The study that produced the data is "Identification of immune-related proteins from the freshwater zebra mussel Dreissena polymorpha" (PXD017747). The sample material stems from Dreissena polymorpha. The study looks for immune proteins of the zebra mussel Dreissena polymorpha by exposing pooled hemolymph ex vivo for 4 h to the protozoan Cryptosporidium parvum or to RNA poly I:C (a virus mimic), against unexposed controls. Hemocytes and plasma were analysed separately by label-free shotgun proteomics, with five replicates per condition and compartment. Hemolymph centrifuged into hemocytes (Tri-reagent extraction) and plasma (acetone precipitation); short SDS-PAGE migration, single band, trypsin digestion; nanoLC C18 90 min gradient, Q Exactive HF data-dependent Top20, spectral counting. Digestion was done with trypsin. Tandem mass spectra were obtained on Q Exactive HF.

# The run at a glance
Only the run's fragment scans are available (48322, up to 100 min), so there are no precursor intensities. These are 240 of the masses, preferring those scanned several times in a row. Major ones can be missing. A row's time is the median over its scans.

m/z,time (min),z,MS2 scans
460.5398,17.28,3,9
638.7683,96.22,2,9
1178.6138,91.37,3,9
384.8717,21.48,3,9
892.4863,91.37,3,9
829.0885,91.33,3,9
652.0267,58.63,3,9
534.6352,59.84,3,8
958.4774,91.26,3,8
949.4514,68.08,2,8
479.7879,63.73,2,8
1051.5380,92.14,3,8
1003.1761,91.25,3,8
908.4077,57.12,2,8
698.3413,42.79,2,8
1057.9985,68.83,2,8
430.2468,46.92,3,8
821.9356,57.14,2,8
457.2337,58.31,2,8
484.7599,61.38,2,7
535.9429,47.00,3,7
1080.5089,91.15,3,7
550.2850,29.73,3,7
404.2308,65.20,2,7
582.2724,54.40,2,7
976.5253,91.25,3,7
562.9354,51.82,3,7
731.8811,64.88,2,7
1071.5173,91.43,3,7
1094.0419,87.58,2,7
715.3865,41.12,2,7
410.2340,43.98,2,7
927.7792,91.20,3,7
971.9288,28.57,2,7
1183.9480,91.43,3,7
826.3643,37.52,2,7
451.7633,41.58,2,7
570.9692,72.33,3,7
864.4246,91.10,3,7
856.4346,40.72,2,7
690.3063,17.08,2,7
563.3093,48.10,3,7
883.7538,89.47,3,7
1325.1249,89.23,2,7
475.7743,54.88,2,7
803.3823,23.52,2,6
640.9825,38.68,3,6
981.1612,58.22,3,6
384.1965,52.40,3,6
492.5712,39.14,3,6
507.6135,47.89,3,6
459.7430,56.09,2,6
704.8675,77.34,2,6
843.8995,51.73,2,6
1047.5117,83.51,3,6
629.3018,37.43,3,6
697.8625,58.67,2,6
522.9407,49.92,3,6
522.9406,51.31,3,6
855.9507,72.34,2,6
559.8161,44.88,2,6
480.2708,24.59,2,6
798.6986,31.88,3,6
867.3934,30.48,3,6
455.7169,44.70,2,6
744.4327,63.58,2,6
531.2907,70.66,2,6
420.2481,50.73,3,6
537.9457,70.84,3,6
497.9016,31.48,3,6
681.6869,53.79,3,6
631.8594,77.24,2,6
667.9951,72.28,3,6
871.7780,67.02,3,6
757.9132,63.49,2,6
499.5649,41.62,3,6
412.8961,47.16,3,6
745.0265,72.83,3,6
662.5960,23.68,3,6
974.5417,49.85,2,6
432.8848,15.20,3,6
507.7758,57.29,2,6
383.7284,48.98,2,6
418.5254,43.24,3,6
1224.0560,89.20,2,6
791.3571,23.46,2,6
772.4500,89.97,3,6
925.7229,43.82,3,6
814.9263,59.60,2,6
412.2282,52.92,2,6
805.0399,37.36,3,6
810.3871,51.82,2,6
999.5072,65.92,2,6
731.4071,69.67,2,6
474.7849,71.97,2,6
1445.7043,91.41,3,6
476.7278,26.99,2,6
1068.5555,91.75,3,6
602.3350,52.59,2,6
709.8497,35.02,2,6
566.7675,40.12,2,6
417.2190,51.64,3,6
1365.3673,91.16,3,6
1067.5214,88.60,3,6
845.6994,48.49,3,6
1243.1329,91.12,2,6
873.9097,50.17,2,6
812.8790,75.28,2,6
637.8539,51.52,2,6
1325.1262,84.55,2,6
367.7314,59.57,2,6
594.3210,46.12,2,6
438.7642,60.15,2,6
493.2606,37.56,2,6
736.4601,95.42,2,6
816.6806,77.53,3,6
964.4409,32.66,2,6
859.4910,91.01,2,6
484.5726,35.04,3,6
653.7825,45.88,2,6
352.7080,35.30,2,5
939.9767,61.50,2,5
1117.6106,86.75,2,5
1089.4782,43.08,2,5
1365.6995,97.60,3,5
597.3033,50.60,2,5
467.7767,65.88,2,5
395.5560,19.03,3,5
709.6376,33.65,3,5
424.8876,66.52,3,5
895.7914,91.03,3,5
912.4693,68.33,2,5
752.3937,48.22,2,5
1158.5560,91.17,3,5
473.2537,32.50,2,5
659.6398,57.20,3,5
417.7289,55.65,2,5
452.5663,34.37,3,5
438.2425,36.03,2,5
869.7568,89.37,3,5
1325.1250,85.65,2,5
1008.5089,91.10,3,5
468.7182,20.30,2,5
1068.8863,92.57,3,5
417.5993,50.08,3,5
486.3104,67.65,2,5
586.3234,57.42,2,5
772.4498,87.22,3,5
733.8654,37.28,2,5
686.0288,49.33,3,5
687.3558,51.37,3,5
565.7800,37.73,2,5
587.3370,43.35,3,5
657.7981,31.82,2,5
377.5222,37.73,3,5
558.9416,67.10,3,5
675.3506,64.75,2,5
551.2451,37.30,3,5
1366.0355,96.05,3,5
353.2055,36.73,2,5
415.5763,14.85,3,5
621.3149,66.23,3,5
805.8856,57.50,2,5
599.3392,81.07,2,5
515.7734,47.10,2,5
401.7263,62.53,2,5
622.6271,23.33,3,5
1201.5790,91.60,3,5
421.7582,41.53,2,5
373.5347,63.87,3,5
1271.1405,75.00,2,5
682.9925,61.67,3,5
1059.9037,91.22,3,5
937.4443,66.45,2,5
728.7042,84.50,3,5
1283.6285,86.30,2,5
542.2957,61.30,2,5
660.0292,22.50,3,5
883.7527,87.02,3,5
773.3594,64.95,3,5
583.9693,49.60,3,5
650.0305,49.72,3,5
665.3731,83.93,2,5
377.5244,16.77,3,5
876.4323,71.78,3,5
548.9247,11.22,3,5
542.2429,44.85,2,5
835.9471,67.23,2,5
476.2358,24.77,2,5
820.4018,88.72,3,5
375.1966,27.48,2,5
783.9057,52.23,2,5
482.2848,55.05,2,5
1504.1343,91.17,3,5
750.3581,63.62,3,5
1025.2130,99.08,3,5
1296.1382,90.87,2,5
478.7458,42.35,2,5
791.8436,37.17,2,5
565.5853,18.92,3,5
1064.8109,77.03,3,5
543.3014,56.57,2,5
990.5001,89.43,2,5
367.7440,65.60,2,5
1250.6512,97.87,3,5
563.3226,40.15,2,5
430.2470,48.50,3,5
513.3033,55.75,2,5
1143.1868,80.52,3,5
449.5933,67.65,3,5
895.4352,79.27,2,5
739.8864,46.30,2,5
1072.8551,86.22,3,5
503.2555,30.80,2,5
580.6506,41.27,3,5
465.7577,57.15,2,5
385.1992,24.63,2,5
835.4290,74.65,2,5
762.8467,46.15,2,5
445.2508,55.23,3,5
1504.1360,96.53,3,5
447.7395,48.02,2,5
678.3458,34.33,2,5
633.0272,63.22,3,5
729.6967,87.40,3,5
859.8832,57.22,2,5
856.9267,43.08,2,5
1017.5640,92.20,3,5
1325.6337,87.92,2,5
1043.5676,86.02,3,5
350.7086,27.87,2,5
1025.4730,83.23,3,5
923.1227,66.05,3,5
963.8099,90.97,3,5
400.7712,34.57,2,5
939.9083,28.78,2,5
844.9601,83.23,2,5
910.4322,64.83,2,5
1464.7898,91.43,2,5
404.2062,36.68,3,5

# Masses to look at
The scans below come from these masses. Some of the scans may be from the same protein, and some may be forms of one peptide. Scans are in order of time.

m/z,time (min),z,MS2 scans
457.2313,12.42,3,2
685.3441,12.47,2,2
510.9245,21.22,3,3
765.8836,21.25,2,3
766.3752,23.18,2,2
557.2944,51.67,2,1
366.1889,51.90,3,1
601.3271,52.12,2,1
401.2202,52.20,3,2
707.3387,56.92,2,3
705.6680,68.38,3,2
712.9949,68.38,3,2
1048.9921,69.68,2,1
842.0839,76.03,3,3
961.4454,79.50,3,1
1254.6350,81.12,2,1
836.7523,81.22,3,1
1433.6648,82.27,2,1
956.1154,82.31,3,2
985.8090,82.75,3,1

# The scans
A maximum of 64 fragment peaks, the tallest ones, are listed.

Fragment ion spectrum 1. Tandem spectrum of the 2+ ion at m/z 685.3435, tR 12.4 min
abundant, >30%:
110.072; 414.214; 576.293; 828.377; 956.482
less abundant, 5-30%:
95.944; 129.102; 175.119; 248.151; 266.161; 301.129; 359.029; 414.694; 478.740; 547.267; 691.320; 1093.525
Likeliest peptide: IYHKHDVGNMR
Confidence in the match: almost certain
Alternative assignments: n/a
Assigned peaks: y1 (175.119) | y5 (576.293) | y6 (691.320) | y7 (828.377) | y7++ (414.694) | y8 (956.482) | y8++ (478.740) | y9 (1093.525) | y9++ (547.267) | b3 (414.214) | int HK (266.161) | int YH (301.129) | immonium H (110.072)

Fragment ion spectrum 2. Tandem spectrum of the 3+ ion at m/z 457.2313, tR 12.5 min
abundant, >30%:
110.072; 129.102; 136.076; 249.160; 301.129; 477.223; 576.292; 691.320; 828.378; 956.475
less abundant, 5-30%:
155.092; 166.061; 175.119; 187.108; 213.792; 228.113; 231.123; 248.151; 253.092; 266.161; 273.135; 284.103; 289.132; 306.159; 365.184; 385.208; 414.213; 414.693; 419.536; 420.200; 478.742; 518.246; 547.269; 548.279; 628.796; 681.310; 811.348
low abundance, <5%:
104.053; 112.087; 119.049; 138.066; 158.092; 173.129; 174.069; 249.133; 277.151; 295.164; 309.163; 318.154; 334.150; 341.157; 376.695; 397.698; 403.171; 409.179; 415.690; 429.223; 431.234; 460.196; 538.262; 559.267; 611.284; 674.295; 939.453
Same neutral mass as scan 1, in a different charge state and at about the same time. The peaks in common include scan 1's y1, y5, y6, y7, y7++, y8, y8++ and y9++.
Likeliest peptide: IYHKHDVGNMR
Confidence in the match: almost certain
Alternative assignments: n/a
Assigned peaks: y1 (175.119) | y2 (306.159) | y3 (420.200) | y4 (477.223) | y5 (576.292) | y6 (691.320) | y7 (828.378) | y7++ (414.693) | y8 (956.475) | y8++ (478.742) | y9++ (547.269) | y9+++ (365.184) | y10++ (628.796) | y10+++ (419.536) | b2 (277.151) | b3 (414.213) | b6++ (397.698) | y1-NH3 (158.092) | y2-NH3 (289.132) | y3-NH3 (403.171) | y4-NH3 (460.196) | y5-NH3 (559.267) | y6-NH3 (674.295) | y7-NH3 (811.348) | y8-NH3 (939.453) | y9-H2O++ (538.262) | a2 (249.160) | int HD (253.092) | int HK (266.161) | int YH-CO (273.135) | int YH (301.129) | int YHK (429.223) | int HKHD (518.246) | immonium M (104.053) | immonium H (110.072) | immonium R-NH3 (112.087) | immonium Y (136.076)

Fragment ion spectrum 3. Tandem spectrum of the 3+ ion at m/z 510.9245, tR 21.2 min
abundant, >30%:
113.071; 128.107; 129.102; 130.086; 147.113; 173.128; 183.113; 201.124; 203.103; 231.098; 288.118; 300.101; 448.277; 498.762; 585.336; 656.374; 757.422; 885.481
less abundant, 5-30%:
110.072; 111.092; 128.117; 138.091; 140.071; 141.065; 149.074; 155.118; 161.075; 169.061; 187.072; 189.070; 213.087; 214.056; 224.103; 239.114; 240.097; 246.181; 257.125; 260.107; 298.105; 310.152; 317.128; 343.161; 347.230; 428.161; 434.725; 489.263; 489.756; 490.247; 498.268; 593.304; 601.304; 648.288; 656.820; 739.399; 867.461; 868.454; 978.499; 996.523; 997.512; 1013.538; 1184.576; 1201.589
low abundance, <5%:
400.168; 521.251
Likeliest peptide: VTEGMQQTAHTTVK
Confidence in the match: almost certain
Alternative assignments: n/a
Assigned peaks: y1 (147.113) | y2 (246.181) | y3 (347.230) | y4 (448.277) | y5 (585.336) | y6 (656.374) | y7 (757.422) | y8 (885.481) | y9 (1013.538) | y11++ (601.304) | b2 (201.124) | y1-H2O (129.102) | y1-NH3 (130.086) | y8-H2O (867.461) | y8-NH3 (868.454) | y9-H2O++ (498.268) | y9-NH3++ (498.762) | y11-NH3 (1184.576) | y12-H2O++ (656.820) | b2-H2O (183.113) | a2 (173.128) | int GM-CO (161.075) | int EG-H2O (169.061) | int EG (187.072) | int GM (189.070) | int TT (203.103) | int TE-H2O (213.087) | int TE (231.098) | int HT (239.114) | int QQ (257.125) | int MQ (260.107) | int TEG (288.118) | int TAH (310.152) | int GMQ (317.128) | immonium H (110.072)

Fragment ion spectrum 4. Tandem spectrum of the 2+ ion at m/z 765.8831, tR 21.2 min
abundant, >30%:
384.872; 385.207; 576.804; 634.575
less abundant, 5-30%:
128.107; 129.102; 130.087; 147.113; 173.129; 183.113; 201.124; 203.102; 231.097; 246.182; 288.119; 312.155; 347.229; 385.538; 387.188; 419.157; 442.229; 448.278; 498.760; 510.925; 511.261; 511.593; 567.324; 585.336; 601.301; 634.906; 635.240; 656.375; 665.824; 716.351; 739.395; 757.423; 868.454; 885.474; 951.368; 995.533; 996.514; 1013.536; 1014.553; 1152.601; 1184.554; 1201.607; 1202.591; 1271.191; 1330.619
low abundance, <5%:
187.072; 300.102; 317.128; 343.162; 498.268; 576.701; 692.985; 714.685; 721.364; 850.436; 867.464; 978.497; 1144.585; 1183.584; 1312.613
Same neutral mass as scan 3, in a different charge state and at about the same time. The peaks in common include that scan's y3, y4, y5, y6, y7, y8, y9 and y11++.
Likeliest peptide: VTEGMQQTAHTTVK
Confidence in the match: almost certain
Alternative assignments: n/a
Assigned peaks: y1 (147.113) | y2 (246.182) | y3 (347.229) | y4 (448.278) | y5 (585.336) | y6 (656.375) | y7 (757.423) | y8 (885.474) | y9 (1013.536) | y10 (1144.585) | y11 (1201.607) | y11++ (601.301) | y12++ (665.824) | y13++ (716.351) | b2 (201.124) | b4 (387.188) | b11 (1184.554) | y1-H2O (129.102) | y1-NH3 (130.087) | y5-H2O (567.324) | y8-H2O (867.464) | y8-NH3 (868.454) | y9-H2O (995.533) | y9-NH3 (996.514) | y9-H2O++ (498.268) | y9-NH3++ (498.760) | y11-H2O (1183.584) | y12-H2O (1312.613) | b2-H2O (183.113) | b3-H2O (312.155) | a2 (173.129) | int EG (187.072) | int TT (203.102) | int TE (231.097) | int TEG (288.119) | int GMQ (317.128) | int TEGM (419.157)

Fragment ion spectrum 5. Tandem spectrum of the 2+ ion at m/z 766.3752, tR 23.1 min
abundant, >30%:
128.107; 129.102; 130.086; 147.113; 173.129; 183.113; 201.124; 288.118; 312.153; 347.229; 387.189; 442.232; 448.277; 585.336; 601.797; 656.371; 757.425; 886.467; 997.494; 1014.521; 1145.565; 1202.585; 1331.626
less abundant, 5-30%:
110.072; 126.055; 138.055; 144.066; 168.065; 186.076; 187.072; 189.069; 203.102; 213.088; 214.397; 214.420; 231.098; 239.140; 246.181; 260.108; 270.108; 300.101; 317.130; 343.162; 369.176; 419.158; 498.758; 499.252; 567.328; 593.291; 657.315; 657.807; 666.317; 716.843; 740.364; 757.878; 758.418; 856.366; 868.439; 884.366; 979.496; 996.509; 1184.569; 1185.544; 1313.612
Against scan 3, the neutral mass is about 0.98 Da heavier. Shared peaks include that scan's b2, y1, y2, y3, y4, y5, y6 and y7. Moved by the same mass, divided by the ion's charge: that scan's y8 to 886.467, y9 to 1014.521, y11++ to 601.797.
Likeliest peptide: VTEGMQQ(deam)TAHTTVK
Confidence in the match: almost certain
Alternative assignments: n/a
Assigned peaks: y1 (147.113) | y2 (246.181) | y3 (347.229) | y4 (448.277) | y5 (585.336) | y6 (656.371) | y7 (757.425) | y8 (886.467) | y9 (1014.521) | y10 (1145.565) | y11 (1202.585) | y11++ (601.797) | y12 (1331.626) | y12++ (666.317) | y13++ (716.843) | b2 (201.124) | b4 (387.189) | y1-H2O (129.102) | y1-NH3 (130.086) | y5-H2O (567.328) | y9-H2O (996.509) | y9-NH3 (997.494) | y9-H2O++ (498.758) | y9-NH3++ (499.252) | y11-H2O (1184.569) | y12-H2O (1313.612) | y12-H2O++ (657.315) | y12-NH3++ (657.807) | b2-H2O (183.113) | b3-H2O (312.153) | b4-H2O (369.176) | a2 (173.129) | int EG (187.072) | int GM (189.069) | int TT (203.102) | int TE-H2O (213.088) | int TE (231.098) | int MQ (260.108) | int TEG-H2O (270.108) | int TEG (288.118) | int GMQ (317.130) | int TEGM (419.158) | immonium H (110.072)

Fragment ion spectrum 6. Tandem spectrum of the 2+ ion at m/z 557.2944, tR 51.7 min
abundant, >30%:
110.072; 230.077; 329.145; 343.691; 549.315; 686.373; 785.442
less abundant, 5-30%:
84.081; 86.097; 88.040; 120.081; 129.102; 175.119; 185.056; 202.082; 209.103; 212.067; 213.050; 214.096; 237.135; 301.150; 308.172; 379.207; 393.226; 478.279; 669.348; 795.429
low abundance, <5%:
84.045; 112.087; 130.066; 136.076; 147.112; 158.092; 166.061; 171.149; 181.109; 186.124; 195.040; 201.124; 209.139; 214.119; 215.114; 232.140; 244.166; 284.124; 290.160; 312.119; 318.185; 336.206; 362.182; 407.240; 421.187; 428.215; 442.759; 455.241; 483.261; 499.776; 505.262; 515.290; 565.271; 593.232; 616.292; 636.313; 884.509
Likeliest peptide: DNVVHAVFGR
Confidence in the match: almost certain
Alternative assignments: n/a
Assigned peaks: y1 (175.119) | y2 (232.140) | y3 (379.207) | y4 (478.279) | y5 (549.315) | y6 (686.373) | y6++ (343.691) | y7 (785.442) | y7++ (393.226) | y8 (884.509) | y8++ (442.759) | y9++ (499.776) | b2 (230.077) | b3 (329.145) | b4 (428.215) | b5 (565.271) | b6 (636.313) | y1-NH3 (158.092) | y2-NH3 (215.114) | y3-NH3 (362.182) | y6-NH3 (669.348) | b2-H2O (212.067) | b2-NH3 (213.050) | b3-NH3 (312.119) | a1 (88.040) | a2 (202.082) | a3 (301.150) | int HA-CO (181.109) | int NV-CO (186.124) | int HA (209.103) | int VH-CO (209.139) | int NV (214.119) | int VH (237.135) | int VHA (308.172) | int VVH (336.206) | int VVHA (407.240) | int HAVF (455.241) | immonium H (110.072) | immonium R-NH3 (112.087) | immonium F (120.081)

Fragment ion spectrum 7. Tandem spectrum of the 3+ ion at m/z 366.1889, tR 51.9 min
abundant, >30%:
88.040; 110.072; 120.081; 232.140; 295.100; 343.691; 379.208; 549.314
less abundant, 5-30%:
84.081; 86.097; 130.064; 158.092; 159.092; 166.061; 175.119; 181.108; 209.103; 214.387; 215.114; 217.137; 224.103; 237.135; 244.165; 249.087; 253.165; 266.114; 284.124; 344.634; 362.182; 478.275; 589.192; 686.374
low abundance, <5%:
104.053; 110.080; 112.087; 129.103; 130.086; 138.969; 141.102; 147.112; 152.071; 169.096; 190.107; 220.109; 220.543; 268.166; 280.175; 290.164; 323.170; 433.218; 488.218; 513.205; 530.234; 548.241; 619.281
Relative to scan 6, the neutral mass is about 17.03 Da lighter. The peaks in common include scan 6's y1, y2, y3, y4, y5, y6 and y6++. Moved by the same mass: that scan's b5 to 548.241, b6 to 619.281.
Likeliest peptide: DN(-nh3)VVHAVFGR
Confidence in the match: more likely than not
Alternative assignments: n/a
Assigned peaks: y1 (175.119) | y2 (232.140) | y3 (379.208) | y3++ (190.107) | y4 (478.275) | y5 (549.314) | y6 (686.374) | y6++ (343.691) | b5 (548.241) | b6 (619.281) | b8++ (433.218) | y1-NH3 (158.092) | y2-NH3 (215.114) | y3-NH3 (362.182) | b5-H2O (530.234) | b5-NH3++ (266.114) | a1 (88.040) | a3 (284.124) | int HA-CO (181.108) | int HA (209.103) | int VH (237.135) | immonium H (110.072) | immonium R-NH3 (112.087) | immonium F (120.081)

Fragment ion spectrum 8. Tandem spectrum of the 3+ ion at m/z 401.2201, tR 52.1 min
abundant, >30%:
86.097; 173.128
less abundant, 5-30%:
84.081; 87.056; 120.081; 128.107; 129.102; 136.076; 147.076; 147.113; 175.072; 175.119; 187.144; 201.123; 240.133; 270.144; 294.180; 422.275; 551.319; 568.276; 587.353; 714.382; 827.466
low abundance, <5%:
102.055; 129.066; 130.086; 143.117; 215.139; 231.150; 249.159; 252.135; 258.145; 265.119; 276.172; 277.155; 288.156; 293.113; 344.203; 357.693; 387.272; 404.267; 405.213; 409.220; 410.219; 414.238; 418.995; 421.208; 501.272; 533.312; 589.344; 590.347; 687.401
Likeliest peptide: SLSSIYEKFK
Confidence in the match: almost certain
Alternative assignments: n/a
Assigned peaks: y1 (147.113) | y2 (294.180) | y3 (422.275) | y4 (551.319) | y5 (714.382) | y5++ (357.693) | y6 (827.466) | y6++ (414.238) | y8++ (501.272) | b2 (201.123) | b3 (288.156) | y1-H2O (129.102) | y1-NH3 (130.086) | y2-H2O (276.172) | y2-NH3 (277.155) | y3-H2O (404.267) | y4-H2O (533.312) | b3-H2O (270.144) | a2 (173.128) | int SS-CO (147.076) | int SS (175.072) | int EK-H2O (240.133) | int EK (258.145) | int YE-CO (265.119) | int YE (293.113) | int EKF (405.213) | int YEK (421.208) | int YEKF (568.276) | immonium K-NH3 (84.081) | immonium L/I (86.097) | immonium E (102.055) | immonium F (120.081) | immonium Y (136.076)

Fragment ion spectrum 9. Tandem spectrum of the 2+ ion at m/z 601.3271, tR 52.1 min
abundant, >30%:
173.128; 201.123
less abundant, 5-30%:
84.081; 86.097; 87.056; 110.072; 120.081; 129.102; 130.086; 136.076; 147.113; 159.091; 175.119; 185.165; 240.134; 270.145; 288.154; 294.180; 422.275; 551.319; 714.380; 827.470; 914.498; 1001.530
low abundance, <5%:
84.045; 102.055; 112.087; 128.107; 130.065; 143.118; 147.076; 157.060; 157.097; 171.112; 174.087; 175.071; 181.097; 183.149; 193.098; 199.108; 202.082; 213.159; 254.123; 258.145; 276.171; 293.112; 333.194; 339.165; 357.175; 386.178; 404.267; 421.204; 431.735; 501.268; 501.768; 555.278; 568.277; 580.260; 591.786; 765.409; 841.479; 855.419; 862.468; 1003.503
Same neutral mass as scan 8, at another charge and at about the same time. Shared peaks include that scan's b3, y1, y2, y3, y4, y5, y6 and y8++.
Likeliest peptide: SLSSIYEKFK
Confidence in the match: almost certain
Alternative assignments: n/a
Assigned peaks: y1 (147.113) | y2 (294.180) | y3 (422.275) | y4 (551.319) | y5 (714.380) | y6 (827.470) | y7 (914.498) | y8 (1001.530) | y8++ (501.268) | b2 (201.123) | b3 (288.154) | y1-H2O (129.102) | y1-NH3 (130.086) | y2-H2O (276.171) | y3-H2O (404.267) | b3-H2O (270.145) | b4-H2O (357.175) | a2 (173.128) | int SS-CO (147.076) | int SS-H2O (157.060) | int SS (175.071) | int EK-H2O (240.134) | int EK (258.145) | int YE (293.112) | int YEKF (568.277) | immonium E-H2O (84.045) | immonium K-NH3 (84.081) | immonium L/I (86.097) | immonium E (102.055) | immonium F (120.081) | immonium Y (136.076) | y8++ M+1 (501.768)

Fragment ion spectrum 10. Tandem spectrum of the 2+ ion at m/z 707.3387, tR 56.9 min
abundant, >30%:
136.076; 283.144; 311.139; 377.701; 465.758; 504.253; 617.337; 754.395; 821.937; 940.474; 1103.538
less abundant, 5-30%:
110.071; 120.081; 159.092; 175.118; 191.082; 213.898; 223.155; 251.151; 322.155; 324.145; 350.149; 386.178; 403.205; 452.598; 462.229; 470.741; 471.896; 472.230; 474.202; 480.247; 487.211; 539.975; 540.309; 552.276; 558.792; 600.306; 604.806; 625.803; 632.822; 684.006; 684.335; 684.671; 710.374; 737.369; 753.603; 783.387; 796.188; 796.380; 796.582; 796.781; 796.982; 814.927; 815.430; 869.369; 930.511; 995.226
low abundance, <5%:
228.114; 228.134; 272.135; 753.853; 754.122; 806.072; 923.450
Likeliest peptide: YFYWHLTNNR
Confidence in the match: almost certain
Alternative assignments: n/a
Assigned peaks: y1 (175.118) | y3 (403.205) | y4 (504.253) | y5 (617.337) | y6 (754.395) | y6++ (377.701) | y7 (940.474) | y7++ (470.741) | y8 (1103.538) | y8++ (552.276) | y9++ (625.803) | b2 (311.139) | b3 (474.202) | y2-NH3 (272.135) | y3-NH3 (386.178) | y5-NH3 (600.306) | y6-NH3 (737.369) | y7-NH3 (923.450) | y7-NH3++ (462.229) | a2 (283.144) | int HL-CO (223.155) | int HL (251.151) | int YW-CO (322.155) | int WH (324.145) | int YW (350.149) | int YWH (487.211) | immonium H (110.071) | immonium F (120.081) | immonium Y (136.076) | immonium W (159.092)

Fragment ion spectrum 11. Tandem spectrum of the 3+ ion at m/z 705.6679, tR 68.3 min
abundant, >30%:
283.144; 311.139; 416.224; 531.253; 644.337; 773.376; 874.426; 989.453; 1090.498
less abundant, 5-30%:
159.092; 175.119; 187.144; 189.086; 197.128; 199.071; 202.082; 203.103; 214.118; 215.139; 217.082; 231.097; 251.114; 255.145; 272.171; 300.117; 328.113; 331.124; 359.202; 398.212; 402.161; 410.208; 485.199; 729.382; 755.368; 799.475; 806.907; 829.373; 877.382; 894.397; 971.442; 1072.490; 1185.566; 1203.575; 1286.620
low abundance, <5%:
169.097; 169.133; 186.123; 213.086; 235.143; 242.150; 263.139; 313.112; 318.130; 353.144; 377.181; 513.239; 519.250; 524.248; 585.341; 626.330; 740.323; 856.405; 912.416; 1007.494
Likeliest peptide: FYVNSEATLTDTELDGSPR
Confidence in the match: almost certain
Alternative assignments: n/a
Assigned peaks: y1 (175.119) | y2 (272.171) | y3 (359.202) | y4 (416.224) | y5 (531.253) | y6 (644.337) | y7 (773.376) | y8 (874.426) | y9 (989.453) | y10 (1090.498) | y11 (1203.575) | b2 (311.139) | b3 (410.208) | b4 (524.248) | b6 (740.323) | b8 (912.416) | y2-NH3 (255.145) | y4-H2O (398.212) | y5-H2O (513.239) | y6-H2O (626.330) | y7-H2O (755.368) | y9-H2O (971.442) | y10-H2O (1072.490) | y11-H2O (1185.566) | y12-H2O (1286.620) | b8-H2O (894.397) | a2 (283.144) | int VN-CO (186.123) | int TL-CO (187.144) | int SE-CO (189.086) | int TL-H2O (197.128) | int SE-H2O (199.071) | int NS (202.082) | int TE-CO (203.103) | int TE-H2O (213.086) | int VN (214.118) | int TL (215.139) | int SE (217.082) | int TE (231.097) | int YV-CO (235.143) | int YV (263.139) | int TDT-H2O (300.117) | int NSE-H2O (313.112) | int TDT (318.130) | int NSE (331.124) | int YVN (377.181) | int NSEA (402.161)

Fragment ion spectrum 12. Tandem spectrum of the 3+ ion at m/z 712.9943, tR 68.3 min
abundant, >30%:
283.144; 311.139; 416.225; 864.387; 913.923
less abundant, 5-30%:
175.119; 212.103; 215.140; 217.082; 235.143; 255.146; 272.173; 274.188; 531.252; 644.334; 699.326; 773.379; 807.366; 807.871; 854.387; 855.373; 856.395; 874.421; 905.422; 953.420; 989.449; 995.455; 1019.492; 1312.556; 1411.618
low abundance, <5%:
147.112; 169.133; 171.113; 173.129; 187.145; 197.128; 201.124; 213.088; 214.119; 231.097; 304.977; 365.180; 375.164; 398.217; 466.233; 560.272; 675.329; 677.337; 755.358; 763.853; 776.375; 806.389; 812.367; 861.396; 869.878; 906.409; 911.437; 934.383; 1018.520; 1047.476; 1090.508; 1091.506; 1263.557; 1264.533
Against scan 11, this peptide measures about 21.98 Da heavier. The peaks in common include that scan's y2, y4, y5, y6, y7, y8, y9 and y10. Shifted by that mass: that scan's b8 to 934.383.
Likeliest peptide: FYVNSEATLTDTELDGSPR and a sodium ion in place of a proton (+21.982 Da), position not fixed by the fragments
Confidence in the match: highly likely
Alternative assignments: n/a
Assigned peaks: y1 (175.119) | y2 (272.173) | y4 (416.225) | y5 (531.252) | y6 (644.334) | y7 (773.379) | y8 (874.421) | y9 (989.449) | y10 (1090.508) | y14++ (763.853) | y15++ (807.366) | y16++ (864.387) | y17++ (913.923) | y18++ (995.455) | b2 (311.139) | b8 (934.383) | b9 (1047.476) | b11 (1263.557) | y2-NH3 (255.146) | y4-H2O (398.217) | a2 (283.144) | int TL-CO (187.145) | int TL-H2O (197.128) | int TE-H2O (213.088) | int VN (214.119) | int TL (215.140) | int TD (217.082) | int TE (231.097) | y15++ M+1 (807.871) | y10 M+1 (1091.506)

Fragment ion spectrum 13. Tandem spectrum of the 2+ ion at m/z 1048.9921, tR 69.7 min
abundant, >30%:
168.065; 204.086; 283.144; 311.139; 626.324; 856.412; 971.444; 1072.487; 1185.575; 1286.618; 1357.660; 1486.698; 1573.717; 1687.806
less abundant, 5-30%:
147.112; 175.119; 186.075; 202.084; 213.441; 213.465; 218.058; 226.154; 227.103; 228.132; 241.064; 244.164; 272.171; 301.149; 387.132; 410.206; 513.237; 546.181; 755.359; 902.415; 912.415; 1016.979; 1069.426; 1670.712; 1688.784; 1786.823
Relative to scan 11, this peptide measures about 18.01 Da lighter. Shared peaks include scan 11's b2, b3, b8, y1 and y2. Moved by the same mass: that scan's y5 to 513.237, y6 to 626.324, y7 to 755.359, y8 to 856.412, y9 to 971.444.
Likeliest peptide: FYVNSEATLTDTELD(-h2o)GSPR
Confidence in the match: about even
Alternative assignments: FYVNSEATLTDTELDGS(-h2o)PR (less likely)
Assigned peaks (first sequence): y1 (175.119) | y2 (272.171) | y5 (513.237) | y6 (626.324) | y7 (755.359) | y8 (856.412) | y9 (971.444) | y10 (1072.487) | y11 (1185.575) | y12 (1286.618) | y13 (1357.660) | y14 (1486.698) | y15 (1573.717) | y17 (1786.823) | b2 (311.139) | b3 (410.206) | b8 (912.415) | a2 (283.144) | int NS (202.084) | int VNS (301.149)

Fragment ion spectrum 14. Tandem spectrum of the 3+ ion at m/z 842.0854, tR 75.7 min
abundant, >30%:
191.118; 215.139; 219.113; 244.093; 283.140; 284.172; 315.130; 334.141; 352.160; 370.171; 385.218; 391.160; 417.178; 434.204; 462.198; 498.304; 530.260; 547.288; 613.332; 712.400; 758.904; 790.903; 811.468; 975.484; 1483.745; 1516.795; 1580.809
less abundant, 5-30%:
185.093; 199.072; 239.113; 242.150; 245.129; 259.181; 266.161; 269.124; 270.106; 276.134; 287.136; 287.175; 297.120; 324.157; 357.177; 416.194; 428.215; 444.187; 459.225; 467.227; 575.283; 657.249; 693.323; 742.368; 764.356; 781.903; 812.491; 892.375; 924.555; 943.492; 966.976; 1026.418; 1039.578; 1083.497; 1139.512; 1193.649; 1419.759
Likeliest peptide: FADGAIPGQSPPEAM(ox)DIVVDLTHK
Confidence in the match: almost certain
Alternative assignments: n/a
Assigned peaks: y2 (284.172) | y3 (385.218) | y4 (498.304) | y5 (613.332) | y6 (712.400) | y7 (811.468) | y8 (924.555) | y9 (1039.578) | y13 (1483.745) | y14 (1580.809) | y14++ (790.903) | y18++ (975.484) | b2 (219.113) | b3 (334.141) | b4 (391.160) | b5 (462.198) | b6 (575.283) | y2-H2O (266.161) | y11-CH4SO (1193.649) | y13-CH4SO (1419.759) | y14-CH4SO (1516.795) | y14-CH4SO++ (758.904) | y14-H2O++ (781.903) | y18-CH4SO++ (943.492) | y18-NH3++ (966.976) | b5-H2O (444.187) | a2 (191.118) | a5 (434.204) | a6 (547.288) | int SP (185.093) | int LT (215.139) | int TH (239.113) | int GAI (242.150) | int ADG (244.093) | int PGQ (283.140) | int ADGA (315.130) | int PPE (324.157) | int DGAI (357.177) | int PGQS (370.171) | int DLTH (467.227)

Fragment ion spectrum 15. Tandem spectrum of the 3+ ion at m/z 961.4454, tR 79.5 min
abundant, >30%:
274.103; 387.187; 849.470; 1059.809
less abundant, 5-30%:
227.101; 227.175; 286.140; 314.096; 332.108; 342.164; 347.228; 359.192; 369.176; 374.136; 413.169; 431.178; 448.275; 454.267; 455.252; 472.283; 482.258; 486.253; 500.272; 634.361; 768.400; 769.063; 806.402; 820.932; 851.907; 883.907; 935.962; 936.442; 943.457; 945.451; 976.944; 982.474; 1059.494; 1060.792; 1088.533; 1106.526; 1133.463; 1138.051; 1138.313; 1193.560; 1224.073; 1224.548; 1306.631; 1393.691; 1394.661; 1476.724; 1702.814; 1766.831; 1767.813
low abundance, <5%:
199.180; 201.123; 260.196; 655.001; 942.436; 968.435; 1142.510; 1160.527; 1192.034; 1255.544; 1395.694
Likeliest peptide: TGDLIVDSEWPEM(ox)SLSYHGDWTSLK
Confidence in the match: almost certain
Alternative assignments: n/a
Assigned peaks: y2 (260.196) | y3 (347.228) | y4 (448.275) | y5 (634.361) | y7 (806.402) | y8 (943.457) | y9 (1106.526) | y10 (1193.560) | y11 (1306.631) | y12 (1393.691) | y15 (1766.831) | y15++ (883.907) | y16++ (976.944) | y19++ (1142.510) | y20++ (1192.034) | b3 (274.103) | b4 (387.187) | b5 (500.272) | y9-H2O (1088.533) | y15-CH4SO (1702.814) | y15-CH4SO++ (851.907) | y16-NH3++ (968.435) | b4-H2O (369.176) | b5-H2O (482.258) | a4 (359.192) | int LI-CO (199.180) | int SL (201.123) | int PE (227.101) | int LI (227.175) | int GDL (286.140) | int DSE-H2O (314.096) | int DSE (332.108) | int PEM(ox) (374.136) | int VDSE (431.178)

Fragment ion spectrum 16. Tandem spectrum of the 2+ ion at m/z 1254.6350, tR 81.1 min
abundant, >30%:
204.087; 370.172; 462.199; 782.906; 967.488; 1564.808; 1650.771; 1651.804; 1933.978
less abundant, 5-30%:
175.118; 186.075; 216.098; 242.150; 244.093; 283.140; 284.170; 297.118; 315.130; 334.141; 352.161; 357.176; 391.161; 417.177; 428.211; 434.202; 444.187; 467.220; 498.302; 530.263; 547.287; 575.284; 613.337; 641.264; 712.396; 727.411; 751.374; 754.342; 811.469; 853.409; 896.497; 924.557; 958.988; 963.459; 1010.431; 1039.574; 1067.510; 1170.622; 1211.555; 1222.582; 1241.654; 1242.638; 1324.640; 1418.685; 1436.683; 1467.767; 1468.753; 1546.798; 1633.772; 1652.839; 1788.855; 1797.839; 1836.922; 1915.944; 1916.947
Compared with scan 14, this peptide measures about 15.98 Da lighter. The peaks in common include scan 14's b6, y2, y4, y5, y6, y7, y8 and y9. Shifted by that mass, divided by the ion's charge: scan 14's y13 to 1467.767, y14 to 1564.808, y14++ to 782.906, y18++ to 967.488.
Likeliest peptide: FADGAIPGQSPPEAMDIVVDLTHK
Confidence in the match: highly likely
Alternative assignments: n/a
Assigned peaks: y2 (284.170) | y4 (498.302) | y5 (613.337) | y6 (712.396) | y7 (811.469) | y8 (924.557) | y9 (1039.574) | y10 (1170.622) | y11 (1241.654) | y13 (1467.767) | y14 (1564.808) | y14++ (782.906) | y17 (1836.922) | y18 (1933.978) | y18++ (967.488) | b3 (334.141) | b4 (391.161) | b5 (462.199) | b6 (575.284) | y14-H2O (1546.798) | y18-H2O (1915.944) | y18-NH3 (1916.947) | y18-NH3++ (958.988) | b5-H2O (444.187) | a5 (434.202) | a6 (547.287) | int QS (216.098) | int GAI (242.150) | int ADG (244.093) | int PGQ (283.140) | int ADGA (315.130) | int DGAI (357.176) | int PGQS (370.172) | int PPEAMD (641.264)

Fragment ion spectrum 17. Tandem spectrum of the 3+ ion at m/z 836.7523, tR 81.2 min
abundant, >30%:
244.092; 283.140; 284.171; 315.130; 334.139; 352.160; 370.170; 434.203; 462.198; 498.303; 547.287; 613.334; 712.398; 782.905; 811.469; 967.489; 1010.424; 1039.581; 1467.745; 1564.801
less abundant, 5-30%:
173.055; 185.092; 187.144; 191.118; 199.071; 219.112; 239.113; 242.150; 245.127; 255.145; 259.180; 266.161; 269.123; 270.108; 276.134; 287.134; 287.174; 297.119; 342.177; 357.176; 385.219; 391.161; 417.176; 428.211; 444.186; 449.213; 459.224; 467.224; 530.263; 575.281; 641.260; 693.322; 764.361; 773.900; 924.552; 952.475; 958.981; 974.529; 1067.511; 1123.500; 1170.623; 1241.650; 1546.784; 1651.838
Same neutral mass as scan 16, at another charge and at about the same time. The peaks in common include scan 16's y8, y9, y10, y11, y13, y14, y14++ and y18++.
Likeliest peptide: FADGAIPGQSPPEAMDIVVDLTHK
Confidence in the match: almost certain
Alternative assignments: n/a
Assigned peaks: y2 (284.171) | y3 (385.219) | y4 (498.303) | y5 (613.334) | y6 (712.398) | y7 (811.469) | y8 (924.552) | y9 (1039.581) | y10 (1170.623) | y11 (1241.650) | y13 (1467.745) | y14 (1564.801) | y14++ (782.905) | y15 (1651.838) | y18++ (967.489) | b2 (219.112) | b3 (334.139) | b4 (391.161) | b5 (462.198) | b6 (575.281) | y2-H2O (266.161) | y14-H2O (1546.784) | y14-H2O++ (773.900) | y18-NH3++ (958.981) | b5-H2O (444.186) | a2 (191.118) | a5 (434.203) | a6 (547.287) | int DG (173.055) | int SP (185.092) | int TH (239.113) | int GAI (242.150) | int ADG (244.092) | int PGQ (283.140) | int ADGA (315.130) | int DGAI (357.176) | int PGQS (370.170) | int MDIV (459.224) | int DLTH (467.224) | int PPEAMD (641.260)

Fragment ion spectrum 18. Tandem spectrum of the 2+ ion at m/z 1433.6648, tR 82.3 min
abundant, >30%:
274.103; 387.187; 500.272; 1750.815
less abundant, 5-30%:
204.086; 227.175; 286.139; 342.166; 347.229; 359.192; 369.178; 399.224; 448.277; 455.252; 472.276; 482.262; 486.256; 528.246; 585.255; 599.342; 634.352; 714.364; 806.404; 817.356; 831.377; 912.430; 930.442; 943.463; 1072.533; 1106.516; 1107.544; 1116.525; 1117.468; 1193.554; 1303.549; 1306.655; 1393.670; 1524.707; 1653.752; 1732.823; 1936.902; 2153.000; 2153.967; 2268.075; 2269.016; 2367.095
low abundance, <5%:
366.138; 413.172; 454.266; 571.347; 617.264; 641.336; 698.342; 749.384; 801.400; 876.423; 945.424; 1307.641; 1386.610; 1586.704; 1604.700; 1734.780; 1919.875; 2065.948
Compared with scan 15, this peptide measures about 16.00 Da lighter. The peaks in common include that scan's y4, y5, y7, y8, y9, y10, y11 and y12. Shifted by that mass: that scan's y15 to 1750.815.
Likeliest peptide: TGDLIVDSEWPEMSLSYHGDWTSLK
Confidence in the match: almost certain
Alternative assignments: n/a
Assigned peaks: y3 (347.229) | y4 (448.277) | y5 (634.352) | y6 (749.384) | y7 (806.404) | y8 (943.463) | y9 (1106.516) | y10 (1193.554) | y11 (1306.655) | y12 (1393.670) | y13 (1524.707) | y14 (1653.752) | y15 (1750.815) | y16 (1936.902) | y17 (2065.948) | y18 (2153.000) | y20 (2367.095) | b3 (274.103) | b4 (387.187) | b5 (500.272) | b6 (599.342) | b7 (714.364) | b8 (801.400) | b9 (930.442) | b10 (1116.525) | y15-H2O (1732.823) | y16-NH3 (1919.875) | b4-H2O (369.178) | b5-H2O (482.262) | b9-H2O (912.430) | a4 (359.192) | a5 (472.276) | a6 (571.347) | int LI (227.175) | int GDL (286.139) | int GDLI (399.224)

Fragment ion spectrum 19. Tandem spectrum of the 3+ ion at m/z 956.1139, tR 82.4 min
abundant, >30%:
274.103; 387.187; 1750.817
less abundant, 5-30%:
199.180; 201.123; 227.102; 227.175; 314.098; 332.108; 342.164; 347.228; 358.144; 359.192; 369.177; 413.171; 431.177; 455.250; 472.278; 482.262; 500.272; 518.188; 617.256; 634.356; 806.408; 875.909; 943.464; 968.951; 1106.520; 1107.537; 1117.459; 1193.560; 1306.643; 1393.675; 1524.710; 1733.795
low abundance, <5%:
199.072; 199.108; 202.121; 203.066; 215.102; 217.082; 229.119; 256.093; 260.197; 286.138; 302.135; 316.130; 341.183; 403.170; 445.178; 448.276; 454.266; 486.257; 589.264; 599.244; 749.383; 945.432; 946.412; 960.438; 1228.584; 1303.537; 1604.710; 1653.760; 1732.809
Same neutral mass as scan 18, at another charge and at about the same time. Shared peaks include that scan's y8, y9, y10, y11, y12, y13, y14 and y15.
Likeliest peptide: TGDLIVDSEWPEMSLSYHGDWTSLK
Confidence in the match: almost certain
Alternative assignments: n/a
Assigned peaks: y2 (260.197) | y3 (347.228) | y4 (448.276) | y5 (634.356) | y6 (749.383) | y7 (806.408) | y8 (943.464) | y9 (1106.520) | y10 (1193.560) | y11 (1306.643) | y12 (1393.675) | y13 (1524.710) | y14 (1653.760) | y15 (1750.817) | y15++ (875.909) | y16++ (968.951) | b3 (274.103) | b4 (387.187) | b5 (500.272) | y15-H2O (1732.809) | y15-NH3 (1733.795) | y16-NH3++ (960.438) | b3-H2O (256.093) | b4-H2O (369.177) | b5-H2O (482.262) | a4 (359.192) | a5 (472.278) | int SE-H2O (199.072) | int PE-CO (199.108) | int LI-CO (199.180) | int SL (201.123) | int DS (203.066) | int VD (215.102) | int SE (217.082) | int PE (227.102) | int LI (227.175) | int DL (229.119) | int GDL (286.138) | int VDS (302.135) | int DSE-H2O (314.098) | int EW (316.130) | int DSE (332.108) | int PEM (358.144) | int VDSE (431.177) | int PEMS (445.178) | int DSEW (518.188)

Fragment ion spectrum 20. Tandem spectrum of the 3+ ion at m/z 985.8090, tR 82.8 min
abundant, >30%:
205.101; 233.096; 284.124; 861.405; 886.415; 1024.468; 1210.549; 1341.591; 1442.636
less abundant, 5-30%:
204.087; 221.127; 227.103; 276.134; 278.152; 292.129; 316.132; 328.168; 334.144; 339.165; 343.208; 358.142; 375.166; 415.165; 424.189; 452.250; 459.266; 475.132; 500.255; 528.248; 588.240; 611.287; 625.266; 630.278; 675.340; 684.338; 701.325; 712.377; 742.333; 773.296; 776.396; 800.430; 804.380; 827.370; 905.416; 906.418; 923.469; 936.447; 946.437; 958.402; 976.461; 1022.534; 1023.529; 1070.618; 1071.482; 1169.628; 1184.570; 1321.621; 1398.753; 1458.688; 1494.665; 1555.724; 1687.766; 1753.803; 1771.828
Likeliest peptide: TMTFSGLLTMVPTDHHLLMTTTMDMK picked at isotope +2
Confidence in the match: highly likely
Alternative assignments: n/a
Assigned peaks: y2 (278.152) | y7 (827.370) | y8 (958.402) | y9 (1071.482) | y10 (1184.570) | y11 (1321.621) | y12 (1458.688) | y15 (1771.828) | y15++ (886.415) | b2 (233.096) | b3 (334.144) | b6 (625.266) | y3-H2O (375.166) | y13-H2O (1555.724) | y15-H2O (1753.803) | b3-H2O (316.132) | a2 (205.101) | int FSG (292.129) | int MVP (328.168) | int LLTM (459.266)

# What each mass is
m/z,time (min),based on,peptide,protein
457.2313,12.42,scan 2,IYHKHDVGNMR,Vitellogenin domain-containing protein (A0A9D4BFA6)
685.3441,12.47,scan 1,IYHKHDVGNMR,Vitellogenin domain-containing protein (A0A9D4BFA6)
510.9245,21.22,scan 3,VTEGMQQTAHTTVK,Vitellogenin domain-containing protein (A0A9D4BFA6)
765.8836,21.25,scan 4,VTEGMQQTAHTTVK,Vitellogenin domain-containing protein (A0A9D4BFA6)
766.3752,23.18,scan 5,VTEGMQQ(deam)TAHTTVK,Vitellogenin domain-containing protein (A0A9D4BFA6)
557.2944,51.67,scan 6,DNVVHAVFGR,Vitellogenin domain-containing protein (A0A9D4BFA6)
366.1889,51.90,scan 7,DN(-nh3)VVHAVFGR (uncertain),"Vitellogenin domain-containing protein (A0A9D4BFA6), if the peptide is right"
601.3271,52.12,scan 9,SLSSIYEKFK,Vitellogenin domain-containing protein (A0A9D4BFA6)
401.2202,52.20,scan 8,SLSSIYEKFK,Vitellogenin domain-containing protein (A0A9D4BFA6)
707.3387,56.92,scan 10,YFYWHLTNNR,Vitellogenin domain-containing protein (A0A9D4BFA6)
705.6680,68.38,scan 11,FYVNSEATLTDTELDGSPR,Vitellogenin domain-containing protein (A0A9D4BFA6)
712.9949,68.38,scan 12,"FYVNSEATLTDTELDGSPR plus a sodium ion in place of a proton (+21.982 Da), site not determined",Vitellogenin domain-containing protein (A0A9D4BFA6)
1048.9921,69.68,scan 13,FYVNSEATLTDTELD(-h2o)GSPR (site uncertain),Vitellogenin domain-containing protein (A0A9D4BFA6)
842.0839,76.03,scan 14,FADGAIPGQSPPEAM(ox)DIVVDLTHK,Vitellogenin domain-containing protein (A0A9D4BFA6)
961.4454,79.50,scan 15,TGDLIVDSEWPEM(ox)SLSYHGDWTSLK,Vitellogenin domain-containing protein (A0A9D4BFA6)
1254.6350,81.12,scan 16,FADGAIPGQSPPEAMDIVVDLTHK,Vitellogenin domain-containing protein (A0A9D4BFA6)
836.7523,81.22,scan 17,FADGAIPGQSPPEAMDIVVDLTHK,Vitellogenin domain-containing protein (A0A9D4BFA6)
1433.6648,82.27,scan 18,TGDLIVDSEWPEMSLSYHGDWTSLK,Vitellogenin domain-containing protein (A0A9D4BFA6)
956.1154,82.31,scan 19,TGDLIVDSEWPEMSLSYHGDWTSLK,Vitellogenin domain-containing protein (A0A9D4BFA6)
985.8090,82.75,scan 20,TMTFSGLLTMVPTDHHLLMTTTMDMK picked at isotope +2,Vitellogenin domain-containing protein (A0A9D4BFA6)

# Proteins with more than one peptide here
- Scans 1, 2, 3, 4, 5, 6, 8, 9, 10, 11, 12, 13, 14, 15, 16, 17, 18, 19 and 20: 9 peptides of Vitellogenin domain-containing protein (DPMN_192633, A0A9D4BFA6). These scans cover residues 1117-1126, 1128-1152, 1179-1189, 1264-1277, 1313-1338, 1379-1388, 1457-1480, 1489-1498 and 1505-1523 of its 1555 residues. Scan 7 may belong here too.